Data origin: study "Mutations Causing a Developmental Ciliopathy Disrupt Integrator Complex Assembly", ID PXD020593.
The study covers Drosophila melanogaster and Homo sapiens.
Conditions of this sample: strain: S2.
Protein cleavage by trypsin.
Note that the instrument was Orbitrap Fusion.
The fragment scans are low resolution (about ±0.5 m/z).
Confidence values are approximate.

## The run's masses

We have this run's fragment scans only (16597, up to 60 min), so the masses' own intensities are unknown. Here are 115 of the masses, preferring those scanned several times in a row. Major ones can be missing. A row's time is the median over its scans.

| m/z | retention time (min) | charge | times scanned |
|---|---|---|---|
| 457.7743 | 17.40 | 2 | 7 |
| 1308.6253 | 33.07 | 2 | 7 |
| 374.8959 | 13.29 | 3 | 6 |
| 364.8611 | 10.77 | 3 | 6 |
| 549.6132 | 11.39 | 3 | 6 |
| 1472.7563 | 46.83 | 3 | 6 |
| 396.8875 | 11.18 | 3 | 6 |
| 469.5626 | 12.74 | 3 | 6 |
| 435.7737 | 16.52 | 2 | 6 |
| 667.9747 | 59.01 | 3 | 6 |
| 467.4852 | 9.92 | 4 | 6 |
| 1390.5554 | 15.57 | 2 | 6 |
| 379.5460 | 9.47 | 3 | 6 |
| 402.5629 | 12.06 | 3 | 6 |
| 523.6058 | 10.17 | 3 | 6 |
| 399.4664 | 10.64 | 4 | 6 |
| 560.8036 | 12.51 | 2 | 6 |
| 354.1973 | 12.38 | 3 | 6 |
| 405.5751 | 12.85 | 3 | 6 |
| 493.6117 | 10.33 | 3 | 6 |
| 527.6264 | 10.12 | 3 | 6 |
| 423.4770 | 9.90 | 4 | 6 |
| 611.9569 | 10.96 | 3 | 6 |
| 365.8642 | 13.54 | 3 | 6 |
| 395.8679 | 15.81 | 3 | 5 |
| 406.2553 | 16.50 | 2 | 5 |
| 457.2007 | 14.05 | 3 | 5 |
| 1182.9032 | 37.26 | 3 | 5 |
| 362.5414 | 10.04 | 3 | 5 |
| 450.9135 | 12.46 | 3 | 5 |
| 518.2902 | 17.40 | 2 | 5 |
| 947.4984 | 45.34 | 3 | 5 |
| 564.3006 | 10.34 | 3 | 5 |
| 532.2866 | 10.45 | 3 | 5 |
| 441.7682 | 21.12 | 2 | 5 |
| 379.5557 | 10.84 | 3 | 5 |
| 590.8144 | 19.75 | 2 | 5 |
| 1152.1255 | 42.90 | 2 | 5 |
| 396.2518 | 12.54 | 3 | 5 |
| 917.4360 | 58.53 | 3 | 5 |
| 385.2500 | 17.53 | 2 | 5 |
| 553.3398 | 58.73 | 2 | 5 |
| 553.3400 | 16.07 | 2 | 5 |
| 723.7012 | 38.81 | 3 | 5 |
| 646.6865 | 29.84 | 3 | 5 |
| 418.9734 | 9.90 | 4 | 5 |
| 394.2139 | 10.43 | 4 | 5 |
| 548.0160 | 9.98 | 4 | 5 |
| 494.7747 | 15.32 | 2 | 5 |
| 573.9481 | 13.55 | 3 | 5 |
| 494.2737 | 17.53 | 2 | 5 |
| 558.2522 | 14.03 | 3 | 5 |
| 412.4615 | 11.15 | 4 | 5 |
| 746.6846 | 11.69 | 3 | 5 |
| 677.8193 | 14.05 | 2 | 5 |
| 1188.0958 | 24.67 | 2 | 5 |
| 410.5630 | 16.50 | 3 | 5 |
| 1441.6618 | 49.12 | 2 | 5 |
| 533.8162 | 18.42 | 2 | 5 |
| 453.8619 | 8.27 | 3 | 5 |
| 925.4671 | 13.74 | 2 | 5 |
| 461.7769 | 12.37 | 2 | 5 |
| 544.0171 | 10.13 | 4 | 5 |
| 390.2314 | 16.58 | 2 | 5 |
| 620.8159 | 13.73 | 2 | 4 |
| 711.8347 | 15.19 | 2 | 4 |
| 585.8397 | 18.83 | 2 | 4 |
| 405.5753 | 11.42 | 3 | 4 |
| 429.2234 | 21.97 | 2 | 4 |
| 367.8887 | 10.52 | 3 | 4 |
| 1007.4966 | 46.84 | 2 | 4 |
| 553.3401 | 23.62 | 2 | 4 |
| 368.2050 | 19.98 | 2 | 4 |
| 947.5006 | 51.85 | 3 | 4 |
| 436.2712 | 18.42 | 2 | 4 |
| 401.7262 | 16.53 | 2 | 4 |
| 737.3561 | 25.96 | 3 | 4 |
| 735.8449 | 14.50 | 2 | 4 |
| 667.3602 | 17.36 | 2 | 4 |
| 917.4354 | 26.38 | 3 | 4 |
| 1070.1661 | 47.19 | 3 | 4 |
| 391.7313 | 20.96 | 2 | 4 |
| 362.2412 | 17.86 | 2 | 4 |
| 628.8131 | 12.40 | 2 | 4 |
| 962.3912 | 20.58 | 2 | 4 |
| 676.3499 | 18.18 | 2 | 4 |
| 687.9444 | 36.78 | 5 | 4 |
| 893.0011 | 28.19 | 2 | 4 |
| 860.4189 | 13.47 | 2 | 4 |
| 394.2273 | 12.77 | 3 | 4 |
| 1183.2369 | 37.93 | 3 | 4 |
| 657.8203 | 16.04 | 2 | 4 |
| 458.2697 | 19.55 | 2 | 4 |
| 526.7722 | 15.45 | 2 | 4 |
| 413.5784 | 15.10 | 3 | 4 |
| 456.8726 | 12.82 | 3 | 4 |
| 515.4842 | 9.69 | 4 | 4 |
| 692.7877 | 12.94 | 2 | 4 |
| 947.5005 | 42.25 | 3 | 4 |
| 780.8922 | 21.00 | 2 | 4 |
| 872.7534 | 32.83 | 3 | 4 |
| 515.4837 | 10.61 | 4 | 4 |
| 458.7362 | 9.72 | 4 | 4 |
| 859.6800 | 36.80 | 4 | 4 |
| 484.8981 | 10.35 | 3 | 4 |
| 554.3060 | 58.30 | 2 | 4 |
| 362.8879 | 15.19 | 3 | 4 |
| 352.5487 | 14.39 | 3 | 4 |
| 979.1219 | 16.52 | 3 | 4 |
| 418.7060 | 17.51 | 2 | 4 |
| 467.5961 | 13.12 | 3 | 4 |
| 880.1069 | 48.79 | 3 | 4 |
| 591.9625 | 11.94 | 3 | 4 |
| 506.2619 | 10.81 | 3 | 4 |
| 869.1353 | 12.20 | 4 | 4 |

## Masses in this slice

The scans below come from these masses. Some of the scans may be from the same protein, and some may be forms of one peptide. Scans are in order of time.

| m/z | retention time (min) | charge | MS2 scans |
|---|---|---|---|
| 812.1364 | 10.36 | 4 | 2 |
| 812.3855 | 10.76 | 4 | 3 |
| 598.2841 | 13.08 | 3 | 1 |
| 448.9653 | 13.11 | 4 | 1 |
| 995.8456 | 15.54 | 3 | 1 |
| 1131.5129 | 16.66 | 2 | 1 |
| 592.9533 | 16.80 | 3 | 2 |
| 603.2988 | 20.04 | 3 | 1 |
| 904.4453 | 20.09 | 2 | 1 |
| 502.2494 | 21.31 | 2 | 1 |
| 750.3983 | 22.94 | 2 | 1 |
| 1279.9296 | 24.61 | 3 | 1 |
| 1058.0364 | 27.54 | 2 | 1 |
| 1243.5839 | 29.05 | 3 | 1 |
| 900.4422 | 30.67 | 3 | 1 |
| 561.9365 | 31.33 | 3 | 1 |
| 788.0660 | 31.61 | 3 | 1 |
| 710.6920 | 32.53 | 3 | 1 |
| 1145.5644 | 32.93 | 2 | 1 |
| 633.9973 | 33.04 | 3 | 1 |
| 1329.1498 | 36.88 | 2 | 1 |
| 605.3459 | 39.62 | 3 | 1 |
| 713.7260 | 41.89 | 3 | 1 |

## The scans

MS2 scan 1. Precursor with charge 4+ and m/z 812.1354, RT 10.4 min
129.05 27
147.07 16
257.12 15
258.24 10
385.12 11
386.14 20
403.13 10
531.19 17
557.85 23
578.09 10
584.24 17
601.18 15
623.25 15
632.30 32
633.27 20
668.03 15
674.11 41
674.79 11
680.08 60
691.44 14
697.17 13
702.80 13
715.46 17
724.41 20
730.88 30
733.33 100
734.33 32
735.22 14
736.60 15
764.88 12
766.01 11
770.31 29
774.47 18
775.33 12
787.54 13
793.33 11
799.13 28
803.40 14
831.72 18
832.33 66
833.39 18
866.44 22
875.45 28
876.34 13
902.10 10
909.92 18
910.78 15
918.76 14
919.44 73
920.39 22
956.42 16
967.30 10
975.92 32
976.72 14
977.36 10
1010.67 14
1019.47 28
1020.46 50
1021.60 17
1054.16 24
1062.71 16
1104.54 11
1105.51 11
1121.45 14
Ranking: {"KVSNTASTTSHMTTTNSSNSSTTSVTTQQQK": 0.99}
Ion assignments: {"129.05": "y1-H2O", "147.07": "y1", "257.12": "y2-H2O", "385.12": "y3-H2O", "403.13": "y3", "531.19": "y4", "557.85": "b11++", "584.24": "b6-NH3 or b17+++", "623.25": "b12++", "632.30": "y5", "680.08": "b20+++", "724.41": "b14++", "733.33": "y6", "734.33": "y6 isotope", "832.33": "y7", "833.39": "y7 isotope", "875.45": "b17++", "909.92": "b18-H2O++", "919.44": "y8", "920.39": "y8 isotope", "975.92": "b19++", "977.36": "b10", "1019.47": "b20++", "1020.46": "y9", "1021.60": "y9 isotope", "1104.54": "y10-NH3 or b22-H2O++", "1121.45": "y10"}

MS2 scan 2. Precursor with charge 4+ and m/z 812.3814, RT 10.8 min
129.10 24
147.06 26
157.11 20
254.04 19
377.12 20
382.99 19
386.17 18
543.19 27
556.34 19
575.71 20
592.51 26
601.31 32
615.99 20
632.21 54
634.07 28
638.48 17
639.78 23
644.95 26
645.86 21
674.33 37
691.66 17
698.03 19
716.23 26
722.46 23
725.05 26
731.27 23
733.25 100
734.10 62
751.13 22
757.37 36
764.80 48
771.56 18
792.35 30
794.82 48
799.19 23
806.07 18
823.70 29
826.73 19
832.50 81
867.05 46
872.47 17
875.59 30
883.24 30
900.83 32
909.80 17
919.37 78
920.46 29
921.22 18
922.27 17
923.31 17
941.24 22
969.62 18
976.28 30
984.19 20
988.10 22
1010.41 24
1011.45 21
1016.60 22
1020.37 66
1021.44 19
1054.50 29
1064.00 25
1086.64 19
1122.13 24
Ranking: {"KVSNTASTTSHMTTTN(+0.98)SSNSSTTSVTTQQQK": 0.30, "KVSNTASTTSHMTTTNSSN(+0.98)SSTTSVTTQQQK": 0.20, "KVSN(+0.98)TASTTSHMTTTNSSNSSTTSVTTQQQK": 0.15}
Ion assignments (best match): {"147.06": "y1", "601.31": "b6", "632.21": "y5", "716.23": "y6-NH3", "733.25": "y6", "734.10": "y6 isotope", "757.37": "y21+++", "792.35": "y15++", "832.50": "b16++ or y7", "900.83": "y17++", "919.37": "y8", "920.46": "y8 isotope", "976.28": "b19++", "1020.37": "y9", "1021.44": "y9 isotope", "1054.50": "b21-H2O++"}

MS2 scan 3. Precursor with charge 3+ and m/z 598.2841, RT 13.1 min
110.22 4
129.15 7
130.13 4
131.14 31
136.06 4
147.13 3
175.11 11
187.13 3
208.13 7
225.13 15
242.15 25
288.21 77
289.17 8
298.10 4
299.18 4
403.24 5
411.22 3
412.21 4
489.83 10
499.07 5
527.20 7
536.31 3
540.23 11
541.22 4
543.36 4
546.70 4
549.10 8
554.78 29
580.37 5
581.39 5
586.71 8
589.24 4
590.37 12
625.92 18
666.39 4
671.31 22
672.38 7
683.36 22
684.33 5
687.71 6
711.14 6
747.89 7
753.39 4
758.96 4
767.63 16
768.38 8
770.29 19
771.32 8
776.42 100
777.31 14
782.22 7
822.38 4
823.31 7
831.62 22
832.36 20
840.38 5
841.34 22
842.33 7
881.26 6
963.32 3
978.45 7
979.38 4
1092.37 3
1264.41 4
Ranking: {"LQGEDASNHAVMHDLR": 0.99}
Ion assignments: {"175.11": "y1", "225.13": "b2-NH3", "242.15": "b2", "288.21": "y2", "299.18": "b3", "403.24": "y3", "411.22": "b4-NH3", "489.83": "y8++", "540.23": "y4", "541.22": "y4 isotope", "543.36": "b5", "546.70": "y9++", "590.37": "y10++", "625.92": "y11++", "671.31": "y5", "672.38": "y5 isotope", "683.36": "y12++ or b7-H2O", "747.89": "y13++", "770.29": "y6", "771.32": "y6 isotope", "776.42": "y14++", "823.31": "y7-H2O", "831.62": "y15-H2O++", "840.38": "y15++", "841.34": "y7", "842.33": "y7 isotope", "978.45": "y8", "979.38": "y8 isotope", "1092.37": "y9"}

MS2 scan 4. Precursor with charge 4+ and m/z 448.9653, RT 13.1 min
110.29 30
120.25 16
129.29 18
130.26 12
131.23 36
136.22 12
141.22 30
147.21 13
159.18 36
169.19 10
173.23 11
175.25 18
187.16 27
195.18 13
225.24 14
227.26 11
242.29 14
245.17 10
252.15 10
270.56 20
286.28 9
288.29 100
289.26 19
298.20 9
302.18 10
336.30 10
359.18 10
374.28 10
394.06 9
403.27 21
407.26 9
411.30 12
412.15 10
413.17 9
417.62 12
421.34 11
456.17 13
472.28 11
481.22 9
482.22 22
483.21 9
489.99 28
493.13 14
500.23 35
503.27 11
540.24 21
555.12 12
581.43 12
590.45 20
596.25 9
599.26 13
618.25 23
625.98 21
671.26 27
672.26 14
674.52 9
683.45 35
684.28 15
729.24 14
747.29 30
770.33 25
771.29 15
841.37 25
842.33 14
Same neutral mass as scan 3, at another charge and at about the same time. The peaks in common include that scan's y3, y4, y5, y6, y7, y8++, y10++ and y11++.
Ranking: {"LQGEDASNHAVMHDLR": 0.99}
Ion assignments: {"288.29": "y2", "336.30": "y5++", "403.27": "y3", "421.34": "y7++", "489.99": "y8++", "540.24": "y4", "590.45": "y10++", "596.25": "b6-H2O", "625.98": "y11++", "671.26": "y5", "672.26": "y5 isotope", "683.45": "y12++", "770.33": "y6", "771.29": "y6 isotope", "841.37": "y7", "842.33": "y7 isotope"}

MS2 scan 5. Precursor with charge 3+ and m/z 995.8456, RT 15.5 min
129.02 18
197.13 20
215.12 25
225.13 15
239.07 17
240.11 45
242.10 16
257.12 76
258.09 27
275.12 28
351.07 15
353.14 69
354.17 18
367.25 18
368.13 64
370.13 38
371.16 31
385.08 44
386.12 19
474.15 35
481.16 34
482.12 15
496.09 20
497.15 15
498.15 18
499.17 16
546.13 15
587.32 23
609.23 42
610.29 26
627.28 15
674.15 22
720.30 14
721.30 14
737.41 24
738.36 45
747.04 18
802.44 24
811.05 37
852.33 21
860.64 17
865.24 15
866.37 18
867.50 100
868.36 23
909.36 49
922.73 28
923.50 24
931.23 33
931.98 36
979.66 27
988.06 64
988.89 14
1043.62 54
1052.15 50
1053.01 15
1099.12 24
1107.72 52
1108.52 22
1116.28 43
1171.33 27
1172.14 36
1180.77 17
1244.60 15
Ranking: {"QQQQQQPQLKEQQQHSYATLAAKM(+15.99)K picked at isotope +1": 0.55, "QQQQQQP(+15.99)QLKEQQQHSYATLAAKMK picked at isotope +1": 0.10}
Ion assignments (best match): {"129.02": "y1-H2O or b2++", "239.07": "b2-H2O", "240.11": "b2-NH3", "257.12": "b2", "367.25": "b3-H2O", "368.13": "b3-NH3", "385.08": "b3", "747.04": "y13++ or b12++", "811.05": "y14++ or b13++", "866.37": "b7", "867.50": "y22+++", "1107.72": "b9"}

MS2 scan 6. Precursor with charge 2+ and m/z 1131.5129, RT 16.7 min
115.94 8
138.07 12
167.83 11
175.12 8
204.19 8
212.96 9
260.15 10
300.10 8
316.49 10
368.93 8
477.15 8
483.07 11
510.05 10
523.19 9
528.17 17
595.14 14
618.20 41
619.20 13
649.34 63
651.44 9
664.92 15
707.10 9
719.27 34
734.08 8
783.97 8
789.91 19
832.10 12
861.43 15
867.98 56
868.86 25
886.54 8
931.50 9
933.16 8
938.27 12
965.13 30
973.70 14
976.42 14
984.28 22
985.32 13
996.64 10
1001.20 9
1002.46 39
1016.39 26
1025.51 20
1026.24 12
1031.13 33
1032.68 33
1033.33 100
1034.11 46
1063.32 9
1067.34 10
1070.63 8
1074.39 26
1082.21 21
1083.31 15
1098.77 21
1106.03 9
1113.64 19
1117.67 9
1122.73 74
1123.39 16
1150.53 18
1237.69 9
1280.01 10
Ranking: {"NSGGPN(+0.98)GVYHQSSGSLTPTMNR": 0.95}
Ion assignments: {"175.12": "y1", "510.05": "b6-H2O", "528.17": "b6", "618.20": "y5", "619.20": "y5 isotope", "719.27": "y6", "789.91": "y14++", "867.98": "y16++", "976.42": "y9", "984.28": "b10", "985.32": "b10 isotope", "1002.46": "y19++", "1031.13": "y20++", "1063.32": "y10", "1074.39": "y21++", "1122.73": "p-H2O++", "1150.53": "y11"}

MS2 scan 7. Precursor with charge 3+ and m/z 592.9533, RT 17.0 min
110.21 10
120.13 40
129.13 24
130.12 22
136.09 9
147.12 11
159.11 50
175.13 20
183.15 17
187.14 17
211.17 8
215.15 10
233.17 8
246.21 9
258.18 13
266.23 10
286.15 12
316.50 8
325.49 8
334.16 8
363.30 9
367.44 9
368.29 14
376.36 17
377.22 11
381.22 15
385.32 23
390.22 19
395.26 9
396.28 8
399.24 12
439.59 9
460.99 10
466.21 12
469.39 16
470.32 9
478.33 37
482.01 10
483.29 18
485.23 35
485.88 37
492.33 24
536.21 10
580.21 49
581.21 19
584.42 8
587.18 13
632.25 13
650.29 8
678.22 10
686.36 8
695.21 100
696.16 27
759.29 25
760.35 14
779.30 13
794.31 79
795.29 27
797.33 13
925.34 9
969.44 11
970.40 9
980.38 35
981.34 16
Ranking: {"HKEPGTFWVDNYQR": 0.99}
Ion assignments: {"120.13": "immonium F", "136.09": "immonium Y", "159.11": "immonium W", "175.13": "y1", "325.49": "b6++", "390.22": "b7-H2O++", "395.26": "b3", "399.24": "b7++", "466.21": "y3", "483.29": "b8-H2O++", "580.21": "y4", "581.21": "y4 isotope", "587.18": "p-H2O+++", "632.25": "b6-H2O", "650.29": "b6", "678.22": "y5-NH3", "695.21": "y5", "696.16": "y5 isotope", "779.30": "b7-H2O", "794.31": "y6", "795.29": "y6 isotope", "797.33": "b7", "980.38": "y7", "981.34": "y7 isotope"}

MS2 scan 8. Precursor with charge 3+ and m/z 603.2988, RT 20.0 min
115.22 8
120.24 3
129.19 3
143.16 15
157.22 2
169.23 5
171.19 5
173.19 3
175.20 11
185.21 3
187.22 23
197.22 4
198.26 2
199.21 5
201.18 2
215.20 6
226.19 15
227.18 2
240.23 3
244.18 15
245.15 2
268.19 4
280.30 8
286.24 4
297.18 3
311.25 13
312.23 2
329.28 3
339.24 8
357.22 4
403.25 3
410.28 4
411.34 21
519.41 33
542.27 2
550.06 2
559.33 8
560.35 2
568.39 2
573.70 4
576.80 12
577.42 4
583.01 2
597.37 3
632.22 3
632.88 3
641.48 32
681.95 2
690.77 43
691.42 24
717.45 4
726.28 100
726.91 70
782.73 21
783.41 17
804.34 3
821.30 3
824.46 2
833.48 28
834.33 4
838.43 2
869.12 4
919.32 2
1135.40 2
Ranking: {"AATIAVEDTDFDRVER": 0.99}
Ion assignments: {"115.22": "a2", "120.24": "immonium F", "143.16": "b2", "175.20": "y1", "226.19": "b3-H2O", "244.18": "b3", "280.30": "y4++", "286.24": "y2-H2O", "339.24": "b4-H2O", "357.22": "b4", "403.25": "y3", "410.28": "b5-H2O", "411.34": "y6++", "519.41": "y8++", "559.33": "y4", "560.35": "y4 isotope", "576.80": "y9++", "641.48": "y10++", "690.77": "y11++", "726.28": "y12++", "782.73": "y13++", "833.48": "y14++", "869.12": "y15++"}

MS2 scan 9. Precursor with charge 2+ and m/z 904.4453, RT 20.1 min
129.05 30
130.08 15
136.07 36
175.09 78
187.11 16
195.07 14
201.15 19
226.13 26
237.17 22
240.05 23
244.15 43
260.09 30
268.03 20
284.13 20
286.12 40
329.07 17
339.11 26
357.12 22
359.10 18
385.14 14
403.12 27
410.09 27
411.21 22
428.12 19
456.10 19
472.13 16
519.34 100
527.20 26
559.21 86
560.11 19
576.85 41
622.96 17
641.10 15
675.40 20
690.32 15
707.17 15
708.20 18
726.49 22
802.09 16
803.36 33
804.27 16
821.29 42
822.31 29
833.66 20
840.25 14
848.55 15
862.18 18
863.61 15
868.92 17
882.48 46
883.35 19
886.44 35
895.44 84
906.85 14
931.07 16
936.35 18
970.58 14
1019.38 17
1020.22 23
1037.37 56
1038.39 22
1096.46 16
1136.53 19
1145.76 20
The same neutral mass as scan 8, at another charge and at about the same time. The peaks in common include that scan's b4, y1, y3, y4, y8++, y9++, y12++ and y15++.
Ranking: {"AATIAVEDTDFDRVER": 0.99}
Ion assignments: {"175.09": "y1", "244.15": "b3", "329.07": "a4", "339.11": "b4-H2O", "357.12": "b4", "385.14": "y3-H2O", "403.12": "y3", "410.09": "b5-H2O", "428.12": "b5", "519.34": "y8++", "527.20": "b6", "559.21": "y4", "560.11": "y4 isotope", "576.85": "y9++", "726.49": "y12++", "803.36": "y6-H2O", "821.29": "y6", "822.31": "y6 isotope", "868.92": "y15++", "895.44": "p-H2O++", "936.35": "y7", "1019.38": "y8-H2O", "1037.37": "y8", "1038.39": "y8 isotope"}

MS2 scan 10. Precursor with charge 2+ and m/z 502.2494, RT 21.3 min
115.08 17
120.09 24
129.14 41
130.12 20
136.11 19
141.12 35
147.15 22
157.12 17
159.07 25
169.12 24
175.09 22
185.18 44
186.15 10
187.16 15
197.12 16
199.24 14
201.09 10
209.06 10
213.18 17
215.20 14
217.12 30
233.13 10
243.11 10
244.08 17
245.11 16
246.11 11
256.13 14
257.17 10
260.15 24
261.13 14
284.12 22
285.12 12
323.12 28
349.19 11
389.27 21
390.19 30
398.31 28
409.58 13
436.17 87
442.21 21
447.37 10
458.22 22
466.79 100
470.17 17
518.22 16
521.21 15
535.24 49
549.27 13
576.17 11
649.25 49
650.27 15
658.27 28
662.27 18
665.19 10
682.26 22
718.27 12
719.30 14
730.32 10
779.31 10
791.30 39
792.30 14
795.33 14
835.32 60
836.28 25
Ranking: {"APWMEELK": 0.99}
Ion assignments: {"129.14": "y1-H2O", "141.12": "a2", "147.15": "y1", "159.07": "immonium W", "169.12": "b2", "243.11": "y2-NH3", "260.15": "y2", "389.27": "y3", "466.79": "y7++", "518.22": "y4", "649.25": "y5", "650.27": "y5 isotope", "835.32": "y6", "836.28": "y6 isotope"}

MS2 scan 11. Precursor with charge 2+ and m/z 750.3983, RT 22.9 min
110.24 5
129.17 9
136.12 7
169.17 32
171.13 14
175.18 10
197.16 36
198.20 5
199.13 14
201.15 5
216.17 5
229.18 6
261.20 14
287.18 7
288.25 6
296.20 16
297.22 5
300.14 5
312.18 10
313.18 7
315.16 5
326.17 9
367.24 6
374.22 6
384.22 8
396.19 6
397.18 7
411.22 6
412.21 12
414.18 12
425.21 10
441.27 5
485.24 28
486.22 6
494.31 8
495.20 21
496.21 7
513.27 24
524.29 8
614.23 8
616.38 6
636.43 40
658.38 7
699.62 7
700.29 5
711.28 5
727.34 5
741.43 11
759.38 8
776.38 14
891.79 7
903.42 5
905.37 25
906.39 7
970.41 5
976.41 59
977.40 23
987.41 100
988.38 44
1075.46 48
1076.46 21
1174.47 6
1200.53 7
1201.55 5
Ranking: {"TPTGGVPMTGNLLGGK": 0.99}
Ion assignments: {"129.17": "y1-H2O", "171.13": "a2", "199.13": "b2", "261.20": "y3", "300.14": "b3", "374.22": "y4", "396.19": "b5-H2O", "397.18": "b5-NH3", "414.18": "b5", "485.24": "a6", "494.31": "y10++", "495.20": "b6-H2O", "513.27": "b6", "658.38": "y7", "759.38": "y8", "987.41": "y10", "988.38": "y10 isotope", "1200.53": "y13", "1201.55": "y13 isotope"}

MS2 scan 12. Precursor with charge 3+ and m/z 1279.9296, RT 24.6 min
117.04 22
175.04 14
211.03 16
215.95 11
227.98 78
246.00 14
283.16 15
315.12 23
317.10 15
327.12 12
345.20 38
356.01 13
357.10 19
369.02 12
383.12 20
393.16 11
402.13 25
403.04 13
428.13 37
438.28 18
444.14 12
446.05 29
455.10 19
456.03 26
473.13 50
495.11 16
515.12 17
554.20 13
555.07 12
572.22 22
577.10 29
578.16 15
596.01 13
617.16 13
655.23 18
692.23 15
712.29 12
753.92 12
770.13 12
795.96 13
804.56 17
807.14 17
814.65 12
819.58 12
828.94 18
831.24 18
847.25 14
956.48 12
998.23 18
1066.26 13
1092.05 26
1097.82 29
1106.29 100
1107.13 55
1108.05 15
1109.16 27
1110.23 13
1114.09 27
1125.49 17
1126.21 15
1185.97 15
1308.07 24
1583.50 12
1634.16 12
Ranking: {"VQSSAVTSSMFVENSTTSSSVITSSSHTTTNDAIMSR": 0.99}
Ion assignments: {"175.04": "y1", "211.03": "b2-NH3", "227.98": "b2", "315.12": "b3", "393.16": "y3", "402.13": "b4", "455.10": "b5-H2O", "456.03": "b5-NH3", "473.13": "b5", "554.20": "b6-H2O", "572.22": "b6", "577.10": "y5", "655.23": "b7-H2O", "692.23": "y6", "847.25": "b9", "998.23": "y19++", "1092.05": "y21++", "1106.29": "b22-H2O++", "1125.49": "b11", "1185.97": "y23++", "1308.07": "y25++", "1583.50": "y30++", "1634.16": "y31++"}

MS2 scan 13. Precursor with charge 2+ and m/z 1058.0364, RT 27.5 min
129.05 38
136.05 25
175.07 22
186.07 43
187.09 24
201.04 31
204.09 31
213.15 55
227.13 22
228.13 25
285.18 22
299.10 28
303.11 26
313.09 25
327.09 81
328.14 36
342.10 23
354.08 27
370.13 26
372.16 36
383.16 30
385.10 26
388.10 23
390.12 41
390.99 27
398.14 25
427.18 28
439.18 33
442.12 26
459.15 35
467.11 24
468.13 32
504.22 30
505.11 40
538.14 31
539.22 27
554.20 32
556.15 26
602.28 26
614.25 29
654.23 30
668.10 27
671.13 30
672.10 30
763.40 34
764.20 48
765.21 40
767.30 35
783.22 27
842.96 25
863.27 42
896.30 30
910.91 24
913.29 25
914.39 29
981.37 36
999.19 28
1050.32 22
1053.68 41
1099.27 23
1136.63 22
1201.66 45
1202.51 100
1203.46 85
Ranking: {"VLNASADIEPELVC(+57.02)VN(+0.98)SVGK": 0.98}
Ion assignments: {"129.05": "y1-H2O", "186.07": "y2-H2O", "204.09": "y2", "213.15": "b2", "285.18": "y3-H2O", "299.10": "a3", "303.11": "y3", "327.09": "b3", "370.13": "a4", "390.12": "y4", "398.14": "b4", "467.11": "b5-H2O", "468.13": "b5-NH3", "505.11": "y5", "538.14": "b6-H2O", "556.15": "b6", "654.23": "b7-NH3", "671.13": "b7", "764.20": "y7", "767.30": "b8-NH3", "863.27": "y8", "896.30": "b9-NH3", "913.29": "b9", "1202.51": "y11", "1203.46": "y11 isotope"}

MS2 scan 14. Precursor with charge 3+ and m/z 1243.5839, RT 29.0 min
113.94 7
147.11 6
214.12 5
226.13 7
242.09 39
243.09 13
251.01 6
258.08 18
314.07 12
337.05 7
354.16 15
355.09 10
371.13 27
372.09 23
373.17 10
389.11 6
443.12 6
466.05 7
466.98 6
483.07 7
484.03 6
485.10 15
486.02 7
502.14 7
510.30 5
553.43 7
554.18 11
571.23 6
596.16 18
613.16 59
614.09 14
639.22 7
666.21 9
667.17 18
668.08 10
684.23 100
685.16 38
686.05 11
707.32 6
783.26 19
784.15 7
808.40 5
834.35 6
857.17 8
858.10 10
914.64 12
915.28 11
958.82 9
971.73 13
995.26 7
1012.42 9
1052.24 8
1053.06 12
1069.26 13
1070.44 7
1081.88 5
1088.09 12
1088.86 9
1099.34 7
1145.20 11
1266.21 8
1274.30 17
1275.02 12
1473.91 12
Ranking: {"(+42.01)-AQENQAVDNGLPC(+57.02)NAYLDTSLREDENMQHILK": 0.99}
Ion assignments: {"113.94": "b1", "147.11": "y1", "214.12": "a2", "242.09": "b2 or y2-H2O", "371.13": "b3", "373.17": "y3", "485.10": "b4", "510.30": "y4", "596.16": "b5-NH3", "613.16": "b5", "614.09": "b5 isotope", "666.21": "b6-H2O", "667.17": "b6-NH3", "684.23": "b6", "685.16": "b6 isotope", "707.32": "y11++", "783.26": "b7", "784.15": "b7 isotope", "971.73": "y16++", "995.26": "b9-NH3", "1012.42": "y8", "1053.06": "y17++", "1069.26": "b10", "1070.44": "b10 isotope", "1274.30": "y21++", "1473.91": "y25++"}

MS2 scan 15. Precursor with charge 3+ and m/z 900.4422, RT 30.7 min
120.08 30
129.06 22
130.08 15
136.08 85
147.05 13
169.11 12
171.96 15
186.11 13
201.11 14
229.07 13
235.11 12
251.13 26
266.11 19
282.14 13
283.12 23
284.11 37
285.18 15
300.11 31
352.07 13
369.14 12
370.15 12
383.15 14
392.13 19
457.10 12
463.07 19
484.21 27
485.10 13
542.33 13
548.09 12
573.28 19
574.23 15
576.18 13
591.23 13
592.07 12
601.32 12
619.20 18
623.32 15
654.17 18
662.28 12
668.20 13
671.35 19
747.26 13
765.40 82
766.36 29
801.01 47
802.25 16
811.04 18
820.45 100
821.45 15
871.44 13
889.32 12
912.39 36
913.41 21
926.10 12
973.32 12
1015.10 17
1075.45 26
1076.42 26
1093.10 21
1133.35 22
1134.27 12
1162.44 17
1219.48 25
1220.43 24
Ranking: {"NGQSQGVAFEDIYAGSYFPAISIHK": 0.99}
Ion assignments: {"120.08": "immonium F", "129.06": "y1-H2O", "136.08": "immonium Y", "147.05": "y1", "171.96": "b2", "266.11": "y2-H2O", "282.14": "b3-H2O", "283.12": "b3-NH3", "284.11": "y2", "300.11": "b3", "369.14": "b4-H2O", "383.15": "y7++", "484.21": "y4", "654.17": "b7-NH3", "668.20": "y6", "671.35": "b7", "765.40": "y7", "766.36": "y7 isotope", "801.01": "y22+++", "889.32": "b9", "912.39": "y8", "913.41": "y8 isotope", "1015.10": "y18++", "1075.45": "y9", "1093.10": "y20++", "1133.35": "b11", "1134.27": "b11 isotope", "1162.44": "y10", "1219.48": "y11"}

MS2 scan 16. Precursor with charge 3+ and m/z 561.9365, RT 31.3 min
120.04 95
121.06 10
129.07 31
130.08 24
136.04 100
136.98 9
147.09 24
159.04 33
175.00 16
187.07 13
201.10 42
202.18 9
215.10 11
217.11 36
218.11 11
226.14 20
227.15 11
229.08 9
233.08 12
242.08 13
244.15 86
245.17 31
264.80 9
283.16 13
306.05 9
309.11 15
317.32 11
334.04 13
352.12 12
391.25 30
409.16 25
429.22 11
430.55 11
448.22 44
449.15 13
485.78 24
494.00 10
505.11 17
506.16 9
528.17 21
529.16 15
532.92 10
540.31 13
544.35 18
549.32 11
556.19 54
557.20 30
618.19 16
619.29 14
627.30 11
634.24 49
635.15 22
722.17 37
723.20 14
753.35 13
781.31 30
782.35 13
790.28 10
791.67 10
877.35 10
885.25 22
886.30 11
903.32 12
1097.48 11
Ranking: {"DVHGFPSYFWGFPK": 0.99}
Ion assignments: {"120.04": "immonium F", "129.07": "y1-H2O", "136.04": "immonium Y", "147.09": "y1", "159.04": "immonium W", "187.07": "a2", "215.10": "b2", "226.14": "y2-H2O", "244.15": "y2", "352.12": "b3", "391.25": "y3", "409.16": "b4", "448.22": "y4", "449.15": "y4 isotope", "634.24": "y5", "635.15": "y5 isotope", "781.31": "y6", "782.35": "y6 isotope", "903.32": "b8"}

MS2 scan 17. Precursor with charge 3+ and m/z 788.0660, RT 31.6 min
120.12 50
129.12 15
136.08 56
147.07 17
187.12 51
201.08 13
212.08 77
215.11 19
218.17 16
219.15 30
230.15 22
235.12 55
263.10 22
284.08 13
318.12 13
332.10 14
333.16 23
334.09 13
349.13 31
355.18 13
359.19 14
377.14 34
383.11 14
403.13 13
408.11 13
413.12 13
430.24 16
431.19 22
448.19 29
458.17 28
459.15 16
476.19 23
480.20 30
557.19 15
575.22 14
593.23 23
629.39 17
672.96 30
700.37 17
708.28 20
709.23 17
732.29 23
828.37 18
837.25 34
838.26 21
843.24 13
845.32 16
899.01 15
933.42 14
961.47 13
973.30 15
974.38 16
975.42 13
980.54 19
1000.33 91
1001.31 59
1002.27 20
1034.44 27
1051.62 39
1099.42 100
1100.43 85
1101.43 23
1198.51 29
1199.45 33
Ranking: {"MRDLLAQFVDEAQLDQNISR": 0.50}
Ion assignments: {"120.12": "immonium F", "403.13": "b3", "629.39": "b5", "700.37": "b6", "732.29": "y6", "828.37": "b7", "845.32": "y7", "973.30": "y8", "980.54": "y17++"}

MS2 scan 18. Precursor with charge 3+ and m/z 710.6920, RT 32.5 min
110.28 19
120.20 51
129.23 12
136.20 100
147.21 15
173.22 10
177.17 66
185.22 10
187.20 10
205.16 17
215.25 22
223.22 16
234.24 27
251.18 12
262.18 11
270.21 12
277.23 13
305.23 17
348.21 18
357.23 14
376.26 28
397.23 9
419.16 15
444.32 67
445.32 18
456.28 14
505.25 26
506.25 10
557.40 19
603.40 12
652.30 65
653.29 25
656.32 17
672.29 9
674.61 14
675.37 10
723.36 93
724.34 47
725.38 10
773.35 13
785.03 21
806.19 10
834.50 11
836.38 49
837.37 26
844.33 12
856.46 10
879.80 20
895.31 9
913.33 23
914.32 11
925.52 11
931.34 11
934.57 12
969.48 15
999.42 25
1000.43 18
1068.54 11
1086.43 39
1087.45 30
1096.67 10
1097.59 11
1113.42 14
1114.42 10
Ranking: {"VDIGATDTASISYLAFEAASK": 0.99}
Ion assignments: {"120.20": "immonium F", "136.20": "immonium Y", "147.21": "y1", "187.20": "a2", "215.25": "b2", "234.24": "y2", "305.23": "y3", "376.26": "y4", "456.28": "b5", "505.25": "y5", "506.25": "y5 isotope", "557.40": "b6 or b12-H2O++", "652.30": "y6", "653.29": "y6 isotope", "672.29": "b7", "723.36": "y7", "724.34": "y7 isotope", "773.35": "b8", "836.38": "y8", "837.37": "y8 isotope", "844.33": "b9", "913.33": "b18++ or b10-H2O", "931.34": "b10", "999.42": "y9", "1000.43": "y9 isotope", "1086.43": "y10", "1087.45": "y10 isotope"}

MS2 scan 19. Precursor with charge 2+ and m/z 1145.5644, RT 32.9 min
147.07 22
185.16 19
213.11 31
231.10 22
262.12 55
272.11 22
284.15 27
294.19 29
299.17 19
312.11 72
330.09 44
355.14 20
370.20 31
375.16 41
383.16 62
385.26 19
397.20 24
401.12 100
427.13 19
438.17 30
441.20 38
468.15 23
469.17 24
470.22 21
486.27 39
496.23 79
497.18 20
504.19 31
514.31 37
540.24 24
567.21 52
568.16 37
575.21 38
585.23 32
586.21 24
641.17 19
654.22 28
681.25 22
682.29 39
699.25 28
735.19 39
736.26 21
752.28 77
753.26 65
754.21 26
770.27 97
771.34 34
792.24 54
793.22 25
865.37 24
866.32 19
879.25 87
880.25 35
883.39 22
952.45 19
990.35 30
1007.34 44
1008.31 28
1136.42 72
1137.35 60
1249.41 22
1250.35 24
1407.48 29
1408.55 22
Ranking: {"ETVALANAISALEQSGC(+57.02)AEIDK": 0.99}
Ion assignments: {"147.07": "y1", "231.10": "b2", "262.12": "y2", "312.11": "b3-H2O", "330.09": "b3", "375.16": "y3", "383.16": "b4-H2O", "401.12": "b4", "496.23": "b5-H2O", "497.18": "b5-H2O isotope", "504.19": "y4", "514.31": "b5", "567.21": "b6-H2O", "575.21": "y5", "585.23": "b6", "681.25": "b7-H2O", "682.29": "b7-NH3", "699.25": "b7", "735.19": "y6", "736.26": "y6 isotope", "752.28": "b8-H2O", "770.27": "b8", "771.34": "b8 isotope", "792.24": "y7", "793.22": "y7 isotope", "865.37": "b9-H2O", "879.25": "y8", "880.25": "y8 isotope", "883.39": "b9", "952.45": "b10-H2O", "990.35": "y9-NH3", "1007.34": "y9", "1008.31": "y9 isotope", "1249.41": "y11", "1407.48": "y13", "1408.55": "y13 isotope"}

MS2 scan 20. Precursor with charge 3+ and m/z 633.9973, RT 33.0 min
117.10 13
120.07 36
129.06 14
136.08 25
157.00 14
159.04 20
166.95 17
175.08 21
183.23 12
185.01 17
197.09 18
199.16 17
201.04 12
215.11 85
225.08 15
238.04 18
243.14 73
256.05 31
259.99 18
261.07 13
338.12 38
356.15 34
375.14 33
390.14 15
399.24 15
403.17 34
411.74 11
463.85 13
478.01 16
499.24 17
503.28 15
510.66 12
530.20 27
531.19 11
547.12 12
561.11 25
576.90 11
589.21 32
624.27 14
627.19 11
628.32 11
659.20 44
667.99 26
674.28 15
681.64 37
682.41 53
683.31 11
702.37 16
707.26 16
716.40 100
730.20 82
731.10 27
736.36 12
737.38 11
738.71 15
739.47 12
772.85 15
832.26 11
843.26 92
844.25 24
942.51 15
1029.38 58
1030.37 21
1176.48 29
Ranking: {"ELLLPSAFWIAEMHSR": 0.99}
Ion assignments: {"120.07": "immonium F", "157.00": "y1-H2O", "159.04": "immonium W", "175.08": "y1", "215.11": "a2", "225.08": "b2-H2O", "243.14": "b2", "338.12": "b3-H2O", "356.15": "b3", "399.24": "y3", "478.01": "y12+++", "530.20": "y4", "531.19": "y4 isotope", "576.90": "b10-H2O++", "589.21": "y9++", "624.27": "y10++", "659.20": "y5", "667.99": "y11++", "716.40": "y12++", "730.20": "y6", "731.10": "y6 isotope", "772.85": "y13++", "843.26": "y7", "844.25": "y7 isotope", "1029.38": "y8", "1030.37": "y8 isotope", "1176.48": "y9"}

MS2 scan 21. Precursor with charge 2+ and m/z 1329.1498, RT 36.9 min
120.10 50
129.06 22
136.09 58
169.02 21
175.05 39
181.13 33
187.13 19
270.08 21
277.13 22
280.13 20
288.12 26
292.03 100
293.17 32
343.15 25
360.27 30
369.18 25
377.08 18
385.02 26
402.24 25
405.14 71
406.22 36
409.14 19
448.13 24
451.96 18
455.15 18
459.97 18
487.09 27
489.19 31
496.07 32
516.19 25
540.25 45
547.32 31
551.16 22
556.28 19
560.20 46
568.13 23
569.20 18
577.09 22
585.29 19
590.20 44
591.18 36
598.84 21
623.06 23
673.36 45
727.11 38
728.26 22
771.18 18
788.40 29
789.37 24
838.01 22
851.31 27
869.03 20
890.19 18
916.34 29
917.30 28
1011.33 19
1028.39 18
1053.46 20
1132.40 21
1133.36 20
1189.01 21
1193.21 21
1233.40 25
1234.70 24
Ranking: {"YQLYVGNLTWWTTDQDIANSLR": 0.99}
Ion assignments: {"175.05": "y1", "270.08": "y2-H2O", "288.12": "y2", "292.03": "b2", "377.08": "a3", "405.14": "b3", "489.19": "y4", "540.25": "a4", "551.16": "b4-NH3", "560.20": "y5", "568.13": "b4", "673.36": "y6", "788.40": "y7", "916.34": "y8", "1132.40": "y10", "1233.40": "y11"}

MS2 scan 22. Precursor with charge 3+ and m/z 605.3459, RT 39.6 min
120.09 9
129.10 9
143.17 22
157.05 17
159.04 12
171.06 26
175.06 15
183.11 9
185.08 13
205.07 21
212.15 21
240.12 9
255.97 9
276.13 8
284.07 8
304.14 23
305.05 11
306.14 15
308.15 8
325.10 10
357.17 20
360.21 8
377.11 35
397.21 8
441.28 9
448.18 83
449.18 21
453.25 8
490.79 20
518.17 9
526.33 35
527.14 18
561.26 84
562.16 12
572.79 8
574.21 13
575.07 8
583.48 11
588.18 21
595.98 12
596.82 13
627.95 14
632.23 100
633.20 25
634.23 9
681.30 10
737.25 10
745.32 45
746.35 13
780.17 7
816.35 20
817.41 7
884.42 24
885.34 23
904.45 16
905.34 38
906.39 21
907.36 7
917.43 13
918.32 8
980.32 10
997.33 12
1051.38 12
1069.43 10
Ranking: {"AVLNEIGTVTALALAAMR": 0.99}
Ion assignments: {"157.05": "y1-H2O", "171.06": "b2", "175.06": "y1", "284.07": "b3", "306.14": "y2", "360.21": "y3-NH3", "377.11": "y3", "448.18": "y4", "490.79": "b10-H2O++", "526.33": "b11-H2O++", "561.26": "y5", "562.16": "y5 isotope", "632.23": "y6", "633.20": "y6 isotope", "745.32": "y7", "746.35": "y7 isotope", "816.35": "y8", "817.41": "y8 isotope", "917.43": "y9", "918.32": "y9 isotope", "1069.43": "b11"}

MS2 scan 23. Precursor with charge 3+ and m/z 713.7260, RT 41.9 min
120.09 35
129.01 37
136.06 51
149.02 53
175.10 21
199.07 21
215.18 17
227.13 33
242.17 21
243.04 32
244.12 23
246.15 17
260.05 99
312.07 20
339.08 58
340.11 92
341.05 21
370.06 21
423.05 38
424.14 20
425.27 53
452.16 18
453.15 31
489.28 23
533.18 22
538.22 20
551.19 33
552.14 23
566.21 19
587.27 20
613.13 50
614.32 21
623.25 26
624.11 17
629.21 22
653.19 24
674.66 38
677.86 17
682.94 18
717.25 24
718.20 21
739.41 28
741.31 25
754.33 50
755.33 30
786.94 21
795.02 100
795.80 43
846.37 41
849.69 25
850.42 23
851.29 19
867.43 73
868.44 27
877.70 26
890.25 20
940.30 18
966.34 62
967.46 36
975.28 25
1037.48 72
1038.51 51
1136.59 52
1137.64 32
Ranking: {"MQYQPELIVAVITDLLHR": 0.99}
Ion assignments: {"136.06": "immonium Y", "175.10": "y1", "243.04": "b2-NH3", "260.05": "b2", "312.07": "y2", "423.05": "b3", "425.27": "y3", "533.18": "b4-H2O", "538.22": "y4", "551.19": "b4", "587.27": "b10++", "653.19": "y5", "754.33": "y6", "755.33": "y6 isotope", "795.02": "y14++", "867.43": "y7", "868.44": "y7 isotope", "890.25": "b7", "1037.48": "y9", "1038.51": "y9 isotope", "1136.59": "y10", "1137.64": "y10 isotope"}

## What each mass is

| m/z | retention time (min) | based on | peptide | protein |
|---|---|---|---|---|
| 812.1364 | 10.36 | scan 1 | KVSNTASTTSHMTTTNSSNSSTTSVTTQQQK | cindr |
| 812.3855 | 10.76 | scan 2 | KVSNTASTTSHMTTTN(+0.98)SSNSSTTSVTTQQQK (only a guess) | cindr, if the peptide is right |
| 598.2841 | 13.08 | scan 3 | LQGEDASNHAVMHDLR | Rrp47 |
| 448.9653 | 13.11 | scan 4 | LQGEDASNHAVMHDLR | Rrp47 |
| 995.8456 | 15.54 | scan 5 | QQQQQQPQLKEQQQHSYATLAAKM(+15.99)K picked at isotope +1 (uncertain) | ThrRS, if the peptide is right |
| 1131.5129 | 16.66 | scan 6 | NSGGPN(+0.98)GVYHQSSGSLTPTMNR | Cpsf6 |
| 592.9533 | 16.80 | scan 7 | HKEPGTFWVDNYQR | Rrp40 |
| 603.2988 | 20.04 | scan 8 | AATIAVEDTDFDRVER | cindr |
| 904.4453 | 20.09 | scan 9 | AATIAVEDTDFDRVER | cindr |
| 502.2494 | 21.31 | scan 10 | APWMEELK | cindr |
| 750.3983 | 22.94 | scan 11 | TPTGGVPMTGNLLGGK | cindr |
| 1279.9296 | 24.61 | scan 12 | VQSSAVTSSMFVENSTTSSSVITSSSHTTTNDAIMSR | cindr |
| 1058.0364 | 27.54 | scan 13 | VLNASADIEPELVC(+57.02)VN(+0.98)SVGK | Rrp40 |
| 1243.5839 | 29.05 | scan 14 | (+42.01)-AQENQAVDNGLPC(+57.02)NAYLDTSLREDENMQHILK | Rrp47 |
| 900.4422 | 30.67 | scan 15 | NGQSQGVAFEDIYAGSYFPAISIHK | ash2 |
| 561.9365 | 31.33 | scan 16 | DVHGFPSYFWGFPK | O-fut1 |
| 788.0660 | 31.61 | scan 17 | MRDLLAQFVDEAQLDQNISR (only a guess) | - |
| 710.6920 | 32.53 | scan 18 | VDIGATDTASISYLAFEAASK | Rrp40 |
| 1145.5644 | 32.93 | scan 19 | ETVALANAISALEQSGC(+57.02)AEIDK | Rrp40 |
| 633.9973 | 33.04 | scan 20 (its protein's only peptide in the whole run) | ELLLPSAFWIAEMHSR | Tbc1d8-9 (rests on one peptide) |
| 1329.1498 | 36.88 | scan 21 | YQLYVGNLTWWTTDQDIANSLR | Cpsf6 |
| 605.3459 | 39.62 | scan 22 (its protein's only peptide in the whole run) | AVLNEIGTVTALALAAMR | Apc (rests on one peptide) |
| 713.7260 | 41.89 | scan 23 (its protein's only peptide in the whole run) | MQYQPELIVAVITDLLHR | EG:25E8.3 (rests on one peptide) |

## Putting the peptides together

- Scans 1, 8, 9, 10, 11 and 12: 5 peptides of SD08724p (cindr, Q7YU85). These scans cover residues 333-363, 509-524, 570-585, 674-681 and 726-762 of its 880 residues. Scan 2 may belong here too.
- Scans 3, 4 and 14: 2 peptides of Nuclear nucleic acid-binding protein C1D (Rrp47, Q9VXL4). These scans cover residues 2-33 and 84-99 of its 159 residues.
- Scans 6 and 21: 2 peptides of Cleavage and polyadenylation specificity factor subunit 6 (Cpsf6, Q9VSH4). These scans cover residues 70-91 and 93-114 of its 652 residues.
- Scans 7, 13, 18 and 19: 4 peptides of Exosome complex component RRP40 (Rrp40, Q8IPX7). These scans cover residues 49-62, 86-106, 122-141 and 200-221 of its 232 residues.